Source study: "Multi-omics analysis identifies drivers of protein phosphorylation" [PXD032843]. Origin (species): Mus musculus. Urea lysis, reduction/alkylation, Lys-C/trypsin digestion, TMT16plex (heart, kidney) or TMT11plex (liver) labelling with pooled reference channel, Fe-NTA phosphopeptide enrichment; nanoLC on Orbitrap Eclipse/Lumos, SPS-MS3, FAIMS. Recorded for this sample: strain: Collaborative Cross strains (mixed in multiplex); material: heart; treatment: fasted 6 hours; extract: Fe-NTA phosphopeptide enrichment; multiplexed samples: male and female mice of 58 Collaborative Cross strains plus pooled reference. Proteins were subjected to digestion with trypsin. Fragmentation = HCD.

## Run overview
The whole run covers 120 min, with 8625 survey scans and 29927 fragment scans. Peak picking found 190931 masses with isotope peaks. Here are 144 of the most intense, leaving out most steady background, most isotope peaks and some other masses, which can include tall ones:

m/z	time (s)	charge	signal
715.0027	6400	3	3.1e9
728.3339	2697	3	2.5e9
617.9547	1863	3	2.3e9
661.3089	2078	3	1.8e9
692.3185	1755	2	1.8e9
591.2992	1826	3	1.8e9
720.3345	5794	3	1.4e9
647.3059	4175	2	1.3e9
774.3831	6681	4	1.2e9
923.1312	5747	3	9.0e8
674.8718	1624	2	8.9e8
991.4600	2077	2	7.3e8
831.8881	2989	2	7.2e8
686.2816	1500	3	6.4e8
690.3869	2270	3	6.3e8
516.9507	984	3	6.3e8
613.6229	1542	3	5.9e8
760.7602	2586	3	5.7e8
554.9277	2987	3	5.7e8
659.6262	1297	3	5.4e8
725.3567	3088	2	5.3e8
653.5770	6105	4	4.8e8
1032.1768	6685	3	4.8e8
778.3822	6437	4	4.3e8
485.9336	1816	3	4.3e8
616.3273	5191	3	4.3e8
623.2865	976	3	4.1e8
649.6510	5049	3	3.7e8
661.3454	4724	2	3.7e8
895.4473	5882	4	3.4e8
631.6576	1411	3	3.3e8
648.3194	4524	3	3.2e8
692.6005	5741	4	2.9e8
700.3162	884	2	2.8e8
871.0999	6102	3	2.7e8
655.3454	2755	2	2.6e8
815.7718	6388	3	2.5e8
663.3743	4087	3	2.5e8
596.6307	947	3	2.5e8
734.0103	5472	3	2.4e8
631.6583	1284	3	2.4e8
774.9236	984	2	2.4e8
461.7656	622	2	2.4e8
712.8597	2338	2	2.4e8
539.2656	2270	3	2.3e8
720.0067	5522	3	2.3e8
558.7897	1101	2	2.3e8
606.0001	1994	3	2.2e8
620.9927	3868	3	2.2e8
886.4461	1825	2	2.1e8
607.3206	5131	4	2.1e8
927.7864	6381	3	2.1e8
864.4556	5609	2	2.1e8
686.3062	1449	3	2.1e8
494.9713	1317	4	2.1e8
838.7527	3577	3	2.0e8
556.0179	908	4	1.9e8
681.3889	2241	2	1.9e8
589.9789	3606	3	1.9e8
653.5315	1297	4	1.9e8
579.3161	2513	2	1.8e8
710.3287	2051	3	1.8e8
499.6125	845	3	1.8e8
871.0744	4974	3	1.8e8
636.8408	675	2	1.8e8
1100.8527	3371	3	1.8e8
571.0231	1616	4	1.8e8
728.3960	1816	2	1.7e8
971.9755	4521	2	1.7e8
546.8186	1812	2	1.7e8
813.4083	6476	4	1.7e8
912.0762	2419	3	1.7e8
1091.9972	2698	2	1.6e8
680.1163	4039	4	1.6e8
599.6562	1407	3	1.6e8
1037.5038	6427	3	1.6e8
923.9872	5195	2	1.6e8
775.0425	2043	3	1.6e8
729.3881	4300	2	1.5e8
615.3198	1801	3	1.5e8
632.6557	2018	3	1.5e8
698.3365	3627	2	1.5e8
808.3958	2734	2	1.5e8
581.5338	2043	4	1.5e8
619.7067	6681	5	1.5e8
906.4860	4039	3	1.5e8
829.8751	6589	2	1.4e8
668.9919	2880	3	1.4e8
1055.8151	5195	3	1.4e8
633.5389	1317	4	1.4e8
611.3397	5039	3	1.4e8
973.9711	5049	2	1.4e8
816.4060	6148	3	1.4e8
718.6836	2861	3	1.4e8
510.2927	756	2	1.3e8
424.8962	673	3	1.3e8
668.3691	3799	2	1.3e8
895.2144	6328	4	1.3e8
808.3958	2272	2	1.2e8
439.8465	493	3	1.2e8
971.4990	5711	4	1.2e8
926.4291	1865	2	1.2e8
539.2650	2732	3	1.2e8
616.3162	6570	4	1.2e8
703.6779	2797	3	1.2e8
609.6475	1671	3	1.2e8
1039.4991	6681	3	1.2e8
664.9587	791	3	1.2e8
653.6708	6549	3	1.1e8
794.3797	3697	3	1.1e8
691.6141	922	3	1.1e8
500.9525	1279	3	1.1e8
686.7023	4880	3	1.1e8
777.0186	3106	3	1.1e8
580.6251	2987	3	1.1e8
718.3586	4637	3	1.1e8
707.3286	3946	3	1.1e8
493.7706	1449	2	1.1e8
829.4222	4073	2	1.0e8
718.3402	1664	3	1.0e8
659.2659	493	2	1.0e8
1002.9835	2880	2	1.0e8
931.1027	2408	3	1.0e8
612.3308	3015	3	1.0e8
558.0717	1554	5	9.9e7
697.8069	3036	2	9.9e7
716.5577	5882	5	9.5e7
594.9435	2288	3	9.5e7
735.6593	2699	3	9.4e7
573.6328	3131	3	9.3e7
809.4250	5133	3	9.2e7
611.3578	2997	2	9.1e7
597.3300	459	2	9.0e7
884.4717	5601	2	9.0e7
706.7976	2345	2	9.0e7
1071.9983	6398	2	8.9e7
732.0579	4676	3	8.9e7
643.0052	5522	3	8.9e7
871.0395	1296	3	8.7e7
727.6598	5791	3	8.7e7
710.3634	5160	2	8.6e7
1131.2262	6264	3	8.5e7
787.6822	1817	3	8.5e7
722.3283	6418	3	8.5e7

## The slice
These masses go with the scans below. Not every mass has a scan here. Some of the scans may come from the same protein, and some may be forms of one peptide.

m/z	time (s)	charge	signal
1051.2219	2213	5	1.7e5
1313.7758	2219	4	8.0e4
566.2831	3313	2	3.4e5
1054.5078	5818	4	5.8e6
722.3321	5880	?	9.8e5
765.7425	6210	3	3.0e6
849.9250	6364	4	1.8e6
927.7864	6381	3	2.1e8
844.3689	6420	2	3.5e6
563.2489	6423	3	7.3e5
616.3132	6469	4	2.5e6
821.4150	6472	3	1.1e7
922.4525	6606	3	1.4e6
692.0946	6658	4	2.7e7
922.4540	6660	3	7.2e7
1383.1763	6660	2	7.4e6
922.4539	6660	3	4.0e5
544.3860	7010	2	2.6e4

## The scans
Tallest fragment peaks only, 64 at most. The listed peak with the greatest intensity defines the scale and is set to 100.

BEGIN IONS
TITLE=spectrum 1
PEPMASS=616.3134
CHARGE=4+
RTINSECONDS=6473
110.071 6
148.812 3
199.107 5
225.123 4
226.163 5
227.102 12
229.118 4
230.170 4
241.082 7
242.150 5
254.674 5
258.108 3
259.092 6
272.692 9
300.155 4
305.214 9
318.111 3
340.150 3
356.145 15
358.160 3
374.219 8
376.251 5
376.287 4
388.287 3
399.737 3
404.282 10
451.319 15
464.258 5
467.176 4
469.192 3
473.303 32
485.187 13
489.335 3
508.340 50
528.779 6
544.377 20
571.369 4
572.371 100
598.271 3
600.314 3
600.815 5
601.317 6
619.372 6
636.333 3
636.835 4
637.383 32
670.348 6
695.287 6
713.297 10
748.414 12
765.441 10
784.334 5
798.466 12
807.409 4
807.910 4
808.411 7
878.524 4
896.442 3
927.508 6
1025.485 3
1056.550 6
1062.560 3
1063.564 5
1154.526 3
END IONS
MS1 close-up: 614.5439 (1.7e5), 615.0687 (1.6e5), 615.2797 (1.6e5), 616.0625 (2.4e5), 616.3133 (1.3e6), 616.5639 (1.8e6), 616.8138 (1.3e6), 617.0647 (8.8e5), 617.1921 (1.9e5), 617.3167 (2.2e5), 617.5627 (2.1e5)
Peak identities: 572.371: b3-H3PO4, 508.340: y2, 473.303: b2-H3PO4, 637.383: y3, 356.145: int. PEE, 451.319: y1, 485.187: int. PEEE, 227.102: int. PE, 798.466: b5-H3PO4, 748.414: y4-NH3, 713.297: int. PEEELD, 765.441: y4, 404.282: b1, 305.214: whole tag, 374.219: y4-H2O 2+, 241.082: int. EE-H2O, 927.508: b6-H3PO4, 259.092: int. EE, 670.348: b3, 1056.550: b7-H3PO4, 619.372: y3-H2O, 254.674: y2 2+, 242.150: int. LQ, 226.163: y1 2+, 199.107: int. PE-CO, 300.155: int. LDA, 878.524: y5, 229.118: int. LD, 376.287: a1, 896.442: b5, 318.111: int. DAM, 258.108: int. QE, 340.150: int. ELD-H2O, 358.160: int. ELD, 1154.526: b7, 598.271: int. PEEEL, 1025.485: b6
Putative peptide: (+304.21)-VS(+79.97)VPEEELDAMLQEGK(+304.21) (confidence 99%)

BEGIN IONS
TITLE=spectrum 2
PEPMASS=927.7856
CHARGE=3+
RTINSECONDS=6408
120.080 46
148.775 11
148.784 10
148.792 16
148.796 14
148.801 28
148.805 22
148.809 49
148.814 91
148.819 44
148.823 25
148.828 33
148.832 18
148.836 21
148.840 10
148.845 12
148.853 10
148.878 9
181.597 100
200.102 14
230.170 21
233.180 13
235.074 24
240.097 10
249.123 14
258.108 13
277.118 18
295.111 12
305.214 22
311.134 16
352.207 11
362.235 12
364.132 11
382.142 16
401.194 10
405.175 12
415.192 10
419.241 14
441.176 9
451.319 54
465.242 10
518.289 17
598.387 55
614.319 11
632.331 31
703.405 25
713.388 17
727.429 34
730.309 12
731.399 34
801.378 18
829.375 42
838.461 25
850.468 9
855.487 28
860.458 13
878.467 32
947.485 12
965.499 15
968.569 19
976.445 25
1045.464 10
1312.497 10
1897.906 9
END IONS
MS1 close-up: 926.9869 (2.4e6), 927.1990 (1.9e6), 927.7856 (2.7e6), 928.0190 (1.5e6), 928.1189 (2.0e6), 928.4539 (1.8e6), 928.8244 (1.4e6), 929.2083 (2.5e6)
Peak identities: 598.387: y2, 451.319: y1, 120.080: imm(F), 829.375: b5, 727.429: y3, 731.399: b5-H3PO4, 878.467: b6-H3PO4, 632.331: b4-H3PO4, 855.487: y4, 976.445: b6, 838.461: y4-NH3, 305.214: whole tag, 968.569: y5, 801.378: a5, 518.289: b3-H3PO4, 382.142: int. FSM(+15.99), 965.499: b7-H3PO4, 419.241: y4-H2O 2+, 362.235: b1, 405.175: int. FEQ, 730.309: b4, 364.132: int. FSM(+15.99)-H2O, 1045.464: b7-H2O
Putative peptide: (+304.21)-GSS(+79.97)NVFSM(+15.99)FEQAQIQEFK(+304.21) (confidence 60%); or (+304.21)-GS(+79.97)SNVFSM(+15.99)FEQAQIQEFK(+304.21) (confidence 35%)
The fragments leave the site open.

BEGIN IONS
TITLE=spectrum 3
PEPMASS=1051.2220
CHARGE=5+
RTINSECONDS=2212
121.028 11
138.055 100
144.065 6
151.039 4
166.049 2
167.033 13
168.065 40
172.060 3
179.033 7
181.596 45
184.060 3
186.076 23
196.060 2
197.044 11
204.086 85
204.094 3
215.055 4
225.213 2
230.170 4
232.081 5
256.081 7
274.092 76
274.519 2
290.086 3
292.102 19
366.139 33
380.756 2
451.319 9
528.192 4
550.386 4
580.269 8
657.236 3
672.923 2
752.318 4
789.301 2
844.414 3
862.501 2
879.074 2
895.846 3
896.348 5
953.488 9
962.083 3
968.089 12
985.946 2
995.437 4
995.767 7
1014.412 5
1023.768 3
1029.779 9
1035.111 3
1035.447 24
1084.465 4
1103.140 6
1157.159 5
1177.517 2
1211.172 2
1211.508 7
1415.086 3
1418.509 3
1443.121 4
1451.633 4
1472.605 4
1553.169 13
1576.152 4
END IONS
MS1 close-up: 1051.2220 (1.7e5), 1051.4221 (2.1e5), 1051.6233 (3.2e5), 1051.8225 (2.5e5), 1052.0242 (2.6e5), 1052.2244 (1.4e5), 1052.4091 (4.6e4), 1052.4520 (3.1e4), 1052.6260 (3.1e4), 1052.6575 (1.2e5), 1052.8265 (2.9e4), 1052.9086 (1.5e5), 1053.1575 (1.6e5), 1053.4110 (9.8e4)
Peak identities: 138.055: HexNAc fragment, 204.086: HexNAc, 168.065: HexNAc-2H2O, 366.139: HexHexNAc, 1035.447: Y1 3+, 186.076: HexNAc-H2O, 451.319: y1, 580.269: b2, 1211.508: Y4 3+ isotope, 1103.140: Y2 3+, 144.065: HexNAc fragment, 1157.159: Y3 3+, 896.348: b12 2+ isotope, 1014.412: b6, 550.386: y2, 752.318: b4, 528.192: Hex2HexNAc, 1418.509: b9, 895.846: b12 2+, 1211.172: Y4 3+
Putative peptide: (+304.21)-C(+57.02)DGDFDC(+57.02)EDRTDEANC(+57.02)SVK(+304.21) carrying about 2351 Da of N-glycan of unsettled composition (confidence 90%)

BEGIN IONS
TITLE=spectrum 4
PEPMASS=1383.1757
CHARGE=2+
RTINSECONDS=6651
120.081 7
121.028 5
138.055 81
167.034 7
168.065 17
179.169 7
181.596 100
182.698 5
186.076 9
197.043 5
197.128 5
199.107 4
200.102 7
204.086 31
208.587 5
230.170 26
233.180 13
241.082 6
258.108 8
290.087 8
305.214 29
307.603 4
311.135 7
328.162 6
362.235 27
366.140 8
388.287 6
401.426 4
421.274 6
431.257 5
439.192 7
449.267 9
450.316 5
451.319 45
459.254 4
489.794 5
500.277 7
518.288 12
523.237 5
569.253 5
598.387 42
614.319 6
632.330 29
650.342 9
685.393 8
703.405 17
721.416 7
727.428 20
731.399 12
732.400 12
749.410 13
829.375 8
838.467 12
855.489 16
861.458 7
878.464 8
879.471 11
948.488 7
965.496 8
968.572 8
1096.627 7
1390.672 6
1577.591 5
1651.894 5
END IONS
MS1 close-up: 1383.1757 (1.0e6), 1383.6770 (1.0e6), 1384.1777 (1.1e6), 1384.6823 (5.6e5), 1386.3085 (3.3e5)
Peak identities: 451.319: y1, 598.387: y2, 632.330: b4-H3PO4, 305.214: whole tag, 362.235: b1, 727.428: y3, 855.489: y4, 731.399: b5-H3PO4, 838.467: y4-NH3, 518.288: b3-H3PO4, 449.267: b2, 829.375: b5, 965.496: b7-H3PO4, 968.572: y5, 878.464: b6-H3PO4, 120.081: imm(F), 1096.627: y6, 421.274: a2, 328.162: int. QAQ, 431.257: b2-H2O
Putative peptide: (+304.21)-GSS(+79.97)NVFSMFEQAQIQEFK(+304.21) (confidence 75%); or (+304.21)-GSSNVFS(+79.97)MFEQAQIQEFK(+304.21) (confidence 15%); or (+304.21)-GS(+79.97)SNVFSMFEQAQIQEFK(+304.21) (confidence 10%)
The fragments leave the site open.

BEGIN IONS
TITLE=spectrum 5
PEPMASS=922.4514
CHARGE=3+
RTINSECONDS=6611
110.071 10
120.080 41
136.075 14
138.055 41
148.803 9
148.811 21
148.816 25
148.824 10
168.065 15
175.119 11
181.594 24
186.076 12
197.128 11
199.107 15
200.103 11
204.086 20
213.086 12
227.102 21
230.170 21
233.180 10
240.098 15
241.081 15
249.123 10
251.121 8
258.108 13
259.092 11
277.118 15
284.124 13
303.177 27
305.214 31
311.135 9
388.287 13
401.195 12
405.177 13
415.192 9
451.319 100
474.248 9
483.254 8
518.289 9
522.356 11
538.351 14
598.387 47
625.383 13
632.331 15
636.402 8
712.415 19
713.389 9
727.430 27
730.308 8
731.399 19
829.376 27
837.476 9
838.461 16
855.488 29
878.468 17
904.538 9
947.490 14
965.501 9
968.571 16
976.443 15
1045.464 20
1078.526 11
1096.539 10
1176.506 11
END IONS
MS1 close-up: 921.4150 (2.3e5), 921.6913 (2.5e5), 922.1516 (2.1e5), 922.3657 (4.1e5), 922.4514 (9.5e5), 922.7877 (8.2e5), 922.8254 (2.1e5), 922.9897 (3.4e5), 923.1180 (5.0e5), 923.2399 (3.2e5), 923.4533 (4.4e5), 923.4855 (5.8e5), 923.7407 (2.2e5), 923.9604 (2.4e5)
Peak identities: 451.319: y1, 598.387: y2, 120.080: imm(F), 305.214: whole tag, 855.488: y4, 829.376: b5, 727.430: y3, 1045.464: b7-H2O, 731.399: b5-H3PO4, 878.468: b6-H3PO4, 838.461: y4-NH3, 968.571: y5, 277.118: int. FE, 632.331: b4-H3PO4, 976.443: b6, 240.098: int. EQ-H2O, 258.108: int. EQ, 405.177: int. FEQ, 1176.506: b8-H2O, 200.103: int. QA, 1096.539: b8-H3PO4, 249.123: int. FE-CO, 837.476: y4-H2O, 965.501: b7-H3PO4, 518.289: b3-H3PO4, 730.308: b4
Putative peptide: (+304.21)-GSS(+79.97)NVFSMFEQAQIQEFK(+304.21) (confidence 60%); or (+304.21)-GS(+79.97)SNVFSMFEQAQIQEFK(+304.21) (confidence 40%)
The fragments leave the site open.

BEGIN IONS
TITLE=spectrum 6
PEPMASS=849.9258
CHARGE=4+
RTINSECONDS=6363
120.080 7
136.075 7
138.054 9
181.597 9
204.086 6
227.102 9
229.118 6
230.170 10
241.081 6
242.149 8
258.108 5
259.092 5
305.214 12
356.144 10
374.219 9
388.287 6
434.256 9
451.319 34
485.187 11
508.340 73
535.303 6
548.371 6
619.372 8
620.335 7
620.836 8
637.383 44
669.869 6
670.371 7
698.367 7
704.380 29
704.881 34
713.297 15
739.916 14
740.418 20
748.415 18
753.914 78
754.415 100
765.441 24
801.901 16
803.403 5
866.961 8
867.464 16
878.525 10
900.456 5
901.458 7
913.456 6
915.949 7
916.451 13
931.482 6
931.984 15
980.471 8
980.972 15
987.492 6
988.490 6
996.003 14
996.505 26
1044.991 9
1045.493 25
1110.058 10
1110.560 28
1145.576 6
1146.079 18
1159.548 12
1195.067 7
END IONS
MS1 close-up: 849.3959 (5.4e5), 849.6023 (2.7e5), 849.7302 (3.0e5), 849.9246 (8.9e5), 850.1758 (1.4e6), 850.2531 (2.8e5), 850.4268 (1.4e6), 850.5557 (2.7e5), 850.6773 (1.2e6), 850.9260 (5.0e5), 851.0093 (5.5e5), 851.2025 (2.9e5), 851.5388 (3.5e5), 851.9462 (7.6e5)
Against scan 1, the neutral mass is about 934.45 Da heavier. The peaks in common include scan 1's y1, y2, y3, y4 and y5.
Peak identities: 754.415: b11-H3PO4 2+ isotope, 753.914: b11-H3PO4 2+, 508.340: y2, 637.383: y3, 451.319: y1, 704.881: b10-H3PO4 2+ isotope, 704.380: b10-H3PO4 2+, 996.505: b15-H3PO4 2+ isotope, 765.441: y4, 748.415: y4-NH3, 867.464: b13-H3PO4 2+ isotope, 713.297: int. PEEELD, 980.972: b14 2+ isotope, 996.003: b15-H3PO4 2+, 916.451: b13 2+ isotope, 305.214: whole tag, 485.187: int. PEEE, 1110.058: b17-H3PO4 2+, 356.144: int. PEE, 878.525: y5, 1044.991: b15 2+, 227.102: int. PE, 374.219: y4-H2O 2+, 434.256: b1, 620.836: b8 2+ isotope, 866.961: b13-H3PO4 2+, 242.149: int. QL, 619.372: y3-H2O, 980.471: b14 2+, 698.367: b3, 670.371: a3, 620.335: b8 2+, 915.949: b13 2+, 136.075: imm(Y), 241.081: int. EE-H2O, 931.482: b14-H3PO4 2+, 669.869: b9 2+, 988.490: y23 3+, 913.456: b5, 535.303: b2, 1145.576: b18-H3PO4 2+, 229.118: int. LD, 259.092: int. EE, 258.108: int. QE
Putative peptide: (+304.21)-ETYSQLGRVS(+79.97)VPEEELDAMLQEGK(+304.21) (confidence 98%)

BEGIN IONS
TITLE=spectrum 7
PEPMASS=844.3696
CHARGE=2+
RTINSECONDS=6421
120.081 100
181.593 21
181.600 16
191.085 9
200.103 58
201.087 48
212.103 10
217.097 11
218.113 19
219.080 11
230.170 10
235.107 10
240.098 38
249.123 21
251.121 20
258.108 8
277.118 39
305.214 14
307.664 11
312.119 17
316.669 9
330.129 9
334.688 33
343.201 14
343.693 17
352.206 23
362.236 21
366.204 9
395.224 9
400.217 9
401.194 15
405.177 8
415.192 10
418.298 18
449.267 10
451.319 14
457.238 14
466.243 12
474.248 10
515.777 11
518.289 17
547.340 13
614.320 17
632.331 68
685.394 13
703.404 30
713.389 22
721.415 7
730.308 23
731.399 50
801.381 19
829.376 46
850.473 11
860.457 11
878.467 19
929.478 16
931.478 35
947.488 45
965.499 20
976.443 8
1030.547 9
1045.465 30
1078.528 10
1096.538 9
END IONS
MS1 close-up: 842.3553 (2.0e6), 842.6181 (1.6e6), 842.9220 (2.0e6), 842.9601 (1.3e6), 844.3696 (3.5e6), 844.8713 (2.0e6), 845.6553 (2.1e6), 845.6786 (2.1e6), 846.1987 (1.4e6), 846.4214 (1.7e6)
Peak identities: 120.081: imm(F), 632.331: b4-H3PO4, 200.103: y2-H2O, 731.399: b5-H3PO4, 201.087: y2-NH3, 829.376: b5, 1045.465: b7-H2O, 730.308: b4, 362.236: b1, 965.499: b7-H3PO4, 878.467: b6-H3PO4, 218.113: y2, 801.381: a5, 518.289: b3-H3PO4, 305.214: whole tag, 449.267: b2, 1096.538: b8-H3PO4, 330.129: y3-NH3, 405.177: int. FEQ, 976.443: b6
Putative peptide: (+304.21)-GSS(+79.97)NVFSMFEQA (confidence 95%)

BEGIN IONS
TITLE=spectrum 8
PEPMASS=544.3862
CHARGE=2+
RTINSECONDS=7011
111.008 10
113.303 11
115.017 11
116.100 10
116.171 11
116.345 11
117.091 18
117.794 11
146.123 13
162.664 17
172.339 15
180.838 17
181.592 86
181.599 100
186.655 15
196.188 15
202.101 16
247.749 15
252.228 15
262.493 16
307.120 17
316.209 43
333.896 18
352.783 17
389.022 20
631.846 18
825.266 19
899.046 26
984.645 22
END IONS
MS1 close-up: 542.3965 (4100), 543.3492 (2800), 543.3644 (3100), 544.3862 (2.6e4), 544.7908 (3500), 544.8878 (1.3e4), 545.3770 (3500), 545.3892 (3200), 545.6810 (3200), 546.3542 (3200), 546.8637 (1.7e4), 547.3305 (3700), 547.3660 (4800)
Peak identities: nothing assigned
Putative peptide: not identified

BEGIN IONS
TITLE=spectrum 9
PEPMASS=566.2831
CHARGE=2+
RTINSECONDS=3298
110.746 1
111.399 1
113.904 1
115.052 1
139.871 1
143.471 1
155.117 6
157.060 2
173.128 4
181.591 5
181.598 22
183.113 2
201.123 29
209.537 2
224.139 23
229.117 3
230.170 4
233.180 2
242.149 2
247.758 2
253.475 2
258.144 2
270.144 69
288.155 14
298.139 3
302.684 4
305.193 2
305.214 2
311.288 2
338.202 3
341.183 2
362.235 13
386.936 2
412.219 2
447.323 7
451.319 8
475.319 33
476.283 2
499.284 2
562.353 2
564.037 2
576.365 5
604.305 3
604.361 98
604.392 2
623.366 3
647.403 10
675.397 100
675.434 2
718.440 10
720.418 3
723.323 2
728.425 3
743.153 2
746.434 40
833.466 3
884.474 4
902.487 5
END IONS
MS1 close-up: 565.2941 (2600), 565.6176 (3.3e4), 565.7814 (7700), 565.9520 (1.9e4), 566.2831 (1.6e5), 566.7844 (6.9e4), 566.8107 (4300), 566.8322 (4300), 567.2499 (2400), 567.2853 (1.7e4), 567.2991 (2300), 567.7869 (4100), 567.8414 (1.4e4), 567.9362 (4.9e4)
Peak identities: 675.397: b4, 604.361: b3, 746.434: b5, 475.319: b2, 201.123: y2-H3PO4, 288.155: y3-H3PO4, 362.235: b1, 718.440: a5, 647.403: a4, 447.323: a2, 576.365: a3, 902.487: b7-H3PO4, 833.466: b6, 728.425: b5-H2O, 305.214: whole tag
Putative peptide: (+304.21)-GLEAASS(+79.97)L (confidence 99%)

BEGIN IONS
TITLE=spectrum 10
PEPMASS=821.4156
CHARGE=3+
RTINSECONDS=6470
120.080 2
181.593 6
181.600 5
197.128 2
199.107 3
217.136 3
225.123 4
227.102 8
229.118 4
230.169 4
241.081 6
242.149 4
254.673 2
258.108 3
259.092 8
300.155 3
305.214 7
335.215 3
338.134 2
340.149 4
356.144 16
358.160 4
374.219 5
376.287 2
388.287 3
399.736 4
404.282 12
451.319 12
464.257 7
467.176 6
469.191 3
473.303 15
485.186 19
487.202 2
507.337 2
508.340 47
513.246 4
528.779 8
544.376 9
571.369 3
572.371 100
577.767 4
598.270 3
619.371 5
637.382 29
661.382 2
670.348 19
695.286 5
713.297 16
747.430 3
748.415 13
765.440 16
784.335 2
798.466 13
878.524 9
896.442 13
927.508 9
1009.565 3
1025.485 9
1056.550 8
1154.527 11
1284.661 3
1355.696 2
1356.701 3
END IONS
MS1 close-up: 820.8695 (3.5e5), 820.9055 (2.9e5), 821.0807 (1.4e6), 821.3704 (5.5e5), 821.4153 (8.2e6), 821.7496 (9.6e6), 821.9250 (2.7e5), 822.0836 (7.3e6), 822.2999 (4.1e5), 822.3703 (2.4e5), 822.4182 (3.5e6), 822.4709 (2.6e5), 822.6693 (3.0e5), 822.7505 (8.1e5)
The same neutral mass as scan 1, in a different charge state and at about the same time. The peaks in common include scan 1's b6, b7, y1, y2, y2 2+, y3, y4 and y5.
Peak identities: 572.371: b3-H3PO4, 508.340: y2, 637.382: y3, 485.186: int. PEEE, 670.348: b3, 765.440: y4, 713.297: int. PEEELD, 356.144: int. PEE, 473.303: b2-H3PO4, 798.466: b5-H3PO4, 748.415: y4-NH3, 896.442: b5, 451.319: y1, 404.282: b1, 1154.527: b7, 1025.485: b6, 927.508: b6-H3PO4, 878.524: y5, 1056.550: b7-H3PO4, 227.102: int. PE, 259.092: int. EE, 305.214: whole tag, 241.081: int. EE-H2O, 619.371: y3-H2O, 374.219: y4-H2O 2+, 340.149: int. ELD-H2O, 242.149: int. LQ, 229.118: int. LD, 358.160: int. ELD, 1284.661: b9-H3PO4, 300.155: int. LDA, 258.108: int. QE, 199.107: int. PE-CO, 1009.565: y6, 747.430: y4-H2O, 598.270: int. PEEEL, 1356.701: b10-H3PO4 isotope, 376.287: a1, 1355.696: b10-H3PO4, 197.128: int. VP, 254.673: y2 2+, 487.202: int. EELD, 338.134: int. PEE-H2O
Putative peptide: (+304.21)-VS(+79.97)VPEEELDAMLQEGK(+304.21) (confidence 99%)

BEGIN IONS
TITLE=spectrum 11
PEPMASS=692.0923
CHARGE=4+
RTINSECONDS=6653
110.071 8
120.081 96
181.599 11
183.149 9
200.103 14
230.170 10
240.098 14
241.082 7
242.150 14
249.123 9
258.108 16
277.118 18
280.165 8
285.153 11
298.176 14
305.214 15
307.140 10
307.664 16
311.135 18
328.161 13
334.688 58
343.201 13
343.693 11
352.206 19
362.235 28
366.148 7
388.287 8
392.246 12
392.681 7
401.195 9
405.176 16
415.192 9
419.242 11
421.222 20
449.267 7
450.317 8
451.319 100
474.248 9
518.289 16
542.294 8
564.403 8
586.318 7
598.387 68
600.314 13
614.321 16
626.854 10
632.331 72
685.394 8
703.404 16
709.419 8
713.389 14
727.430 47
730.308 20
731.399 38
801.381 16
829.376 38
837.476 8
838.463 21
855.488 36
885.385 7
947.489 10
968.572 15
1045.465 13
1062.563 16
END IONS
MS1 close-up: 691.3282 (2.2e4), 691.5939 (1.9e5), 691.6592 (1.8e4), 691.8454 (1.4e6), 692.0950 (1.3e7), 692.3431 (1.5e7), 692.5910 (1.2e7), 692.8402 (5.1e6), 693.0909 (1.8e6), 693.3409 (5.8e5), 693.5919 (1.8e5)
Compared with scan 7, this peptide measures about 1077.62 Da heavier. Recurring here: that scan's b1, b2, b4 and b5.
Peak identities: 451.319: y1, 120.081: imm(F), 632.331: b4-H3PO4, 598.387: y2, 727.430: y3, 731.399: b5-H3PO4, 829.376: b5, 855.488: y4, 362.235: b1, 838.463: y4-NH3, 730.308: b4, 277.118: int. FE, 405.176: int. FEQ, 258.108: int. EQ, 518.289: b3-H3PO4, 801.381: a5, 305.214: whole tag, 968.572: y5, 242.150: int. QI, 240.098: int. EQ-H2O, 200.103: int. QA, 1045.465: b7-H2O, 328.161: int. QAQ, 419.242: y4-H2O 2+, 249.123: int. FE-CO, 709.419: y3-H2O, 837.476: y4-H2O, 449.267: b2, 366.148: int. FSM
Putative peptide: (+304.21)-GSS(+79.97)NVFSMFEQAQIQEFK(+304.21) (confidence 95%)

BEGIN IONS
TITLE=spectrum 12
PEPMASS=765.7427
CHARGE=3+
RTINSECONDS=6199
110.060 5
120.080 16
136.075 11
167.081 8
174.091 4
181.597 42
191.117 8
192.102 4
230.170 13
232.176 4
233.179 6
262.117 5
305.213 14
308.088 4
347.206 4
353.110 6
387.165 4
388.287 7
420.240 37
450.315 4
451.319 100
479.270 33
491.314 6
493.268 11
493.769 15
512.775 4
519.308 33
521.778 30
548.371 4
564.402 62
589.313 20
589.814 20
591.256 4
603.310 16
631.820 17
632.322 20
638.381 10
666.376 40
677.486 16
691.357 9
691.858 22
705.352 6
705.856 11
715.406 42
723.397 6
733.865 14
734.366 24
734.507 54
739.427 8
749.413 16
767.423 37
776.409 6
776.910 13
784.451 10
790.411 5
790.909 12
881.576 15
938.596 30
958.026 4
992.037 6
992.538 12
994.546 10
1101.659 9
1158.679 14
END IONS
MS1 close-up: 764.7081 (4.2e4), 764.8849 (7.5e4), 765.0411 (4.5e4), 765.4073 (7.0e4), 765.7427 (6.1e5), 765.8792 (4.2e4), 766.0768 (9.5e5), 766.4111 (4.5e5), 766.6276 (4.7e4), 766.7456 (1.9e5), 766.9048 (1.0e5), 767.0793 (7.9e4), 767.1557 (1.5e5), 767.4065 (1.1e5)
Peak identities: nothing assigned
Putative peptide: no peptide assigned

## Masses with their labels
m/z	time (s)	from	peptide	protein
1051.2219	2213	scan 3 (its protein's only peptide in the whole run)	(+304.21)-C(+57.02)DGDFDC(+57.02)EDRTDEANC(+57.02)SVK(+304.21) carrying about 2351 Da of N-glycan of unsettled composition	Hspg2 (rests on one peptide)
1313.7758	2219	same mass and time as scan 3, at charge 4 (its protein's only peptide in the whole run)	(+304.21)-C(+57.02)DGDFDC(+57.02)EDRTDEANC(+57.02)SVK(+304.21) plus an N-glycan near 2351 Da; its composition is open	Hspg2 (rests on one peptide)
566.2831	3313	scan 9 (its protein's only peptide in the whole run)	(+304.21)-GLEAASS(+79.97)L	Rnaseh2a (rests on one peptide)
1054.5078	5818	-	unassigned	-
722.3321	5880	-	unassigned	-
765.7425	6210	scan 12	unassigned	-
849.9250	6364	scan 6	(+304.21)-ETYSQLGRVS(+79.97)VPEEELDAMLQEGK(+304.21)	Myl7
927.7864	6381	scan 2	(+304.21)-GSS(+79.97)NVFSM(+15.99)FEQAQIQEFK(+304.21) (site uncertain)	Myl7
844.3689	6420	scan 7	(+304.21)-GSS(+79.97)NVFSMFEQA	Myl7
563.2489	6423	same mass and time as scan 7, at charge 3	(+304.21)-GSS(+79.97)NVFSMFEQA	Myl7
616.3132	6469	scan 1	(+304.21)-VS(+79.97)VPEEELDAMLQEGK(+304.21)	Myl7
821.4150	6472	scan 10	(+304.21)-VS(+79.97)VPEEELDAMLQEGK(+304.21)	Myl7
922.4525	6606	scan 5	(+304.21)-GSS(+79.97)NVFSMFEQAQIQEFK(+304.21) (site uncertain)	Myl7
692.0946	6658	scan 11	(+304.21)-GSS(+79.97)NVFSMFEQAQIQEFK(+304.21)	Myl7
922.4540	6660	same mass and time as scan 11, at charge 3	(+304.21)-GSS(+79.97)NVFSMFEQAQIQEFK(+304.21)	Myl7
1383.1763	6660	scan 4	(+304.21)-GSS(+79.97)NVFSMFEQAQIQEFK(+304.21) (site uncertain)	Myl7
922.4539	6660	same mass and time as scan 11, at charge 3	(+304.21)-GSS(+79.97)NVFSMFEQAQIQEFK(+304.21)	Myl7
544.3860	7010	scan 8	unassigned	-

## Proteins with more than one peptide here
- Scans 1, 2, 4, 5, 6, 7, 10 and 11: 4 peptides of Myosin regulatory light chain 2, atrial isoform (Myl7, Q9QVP4). These scans cover residues 21-38 and 59-82 of its 175 residues.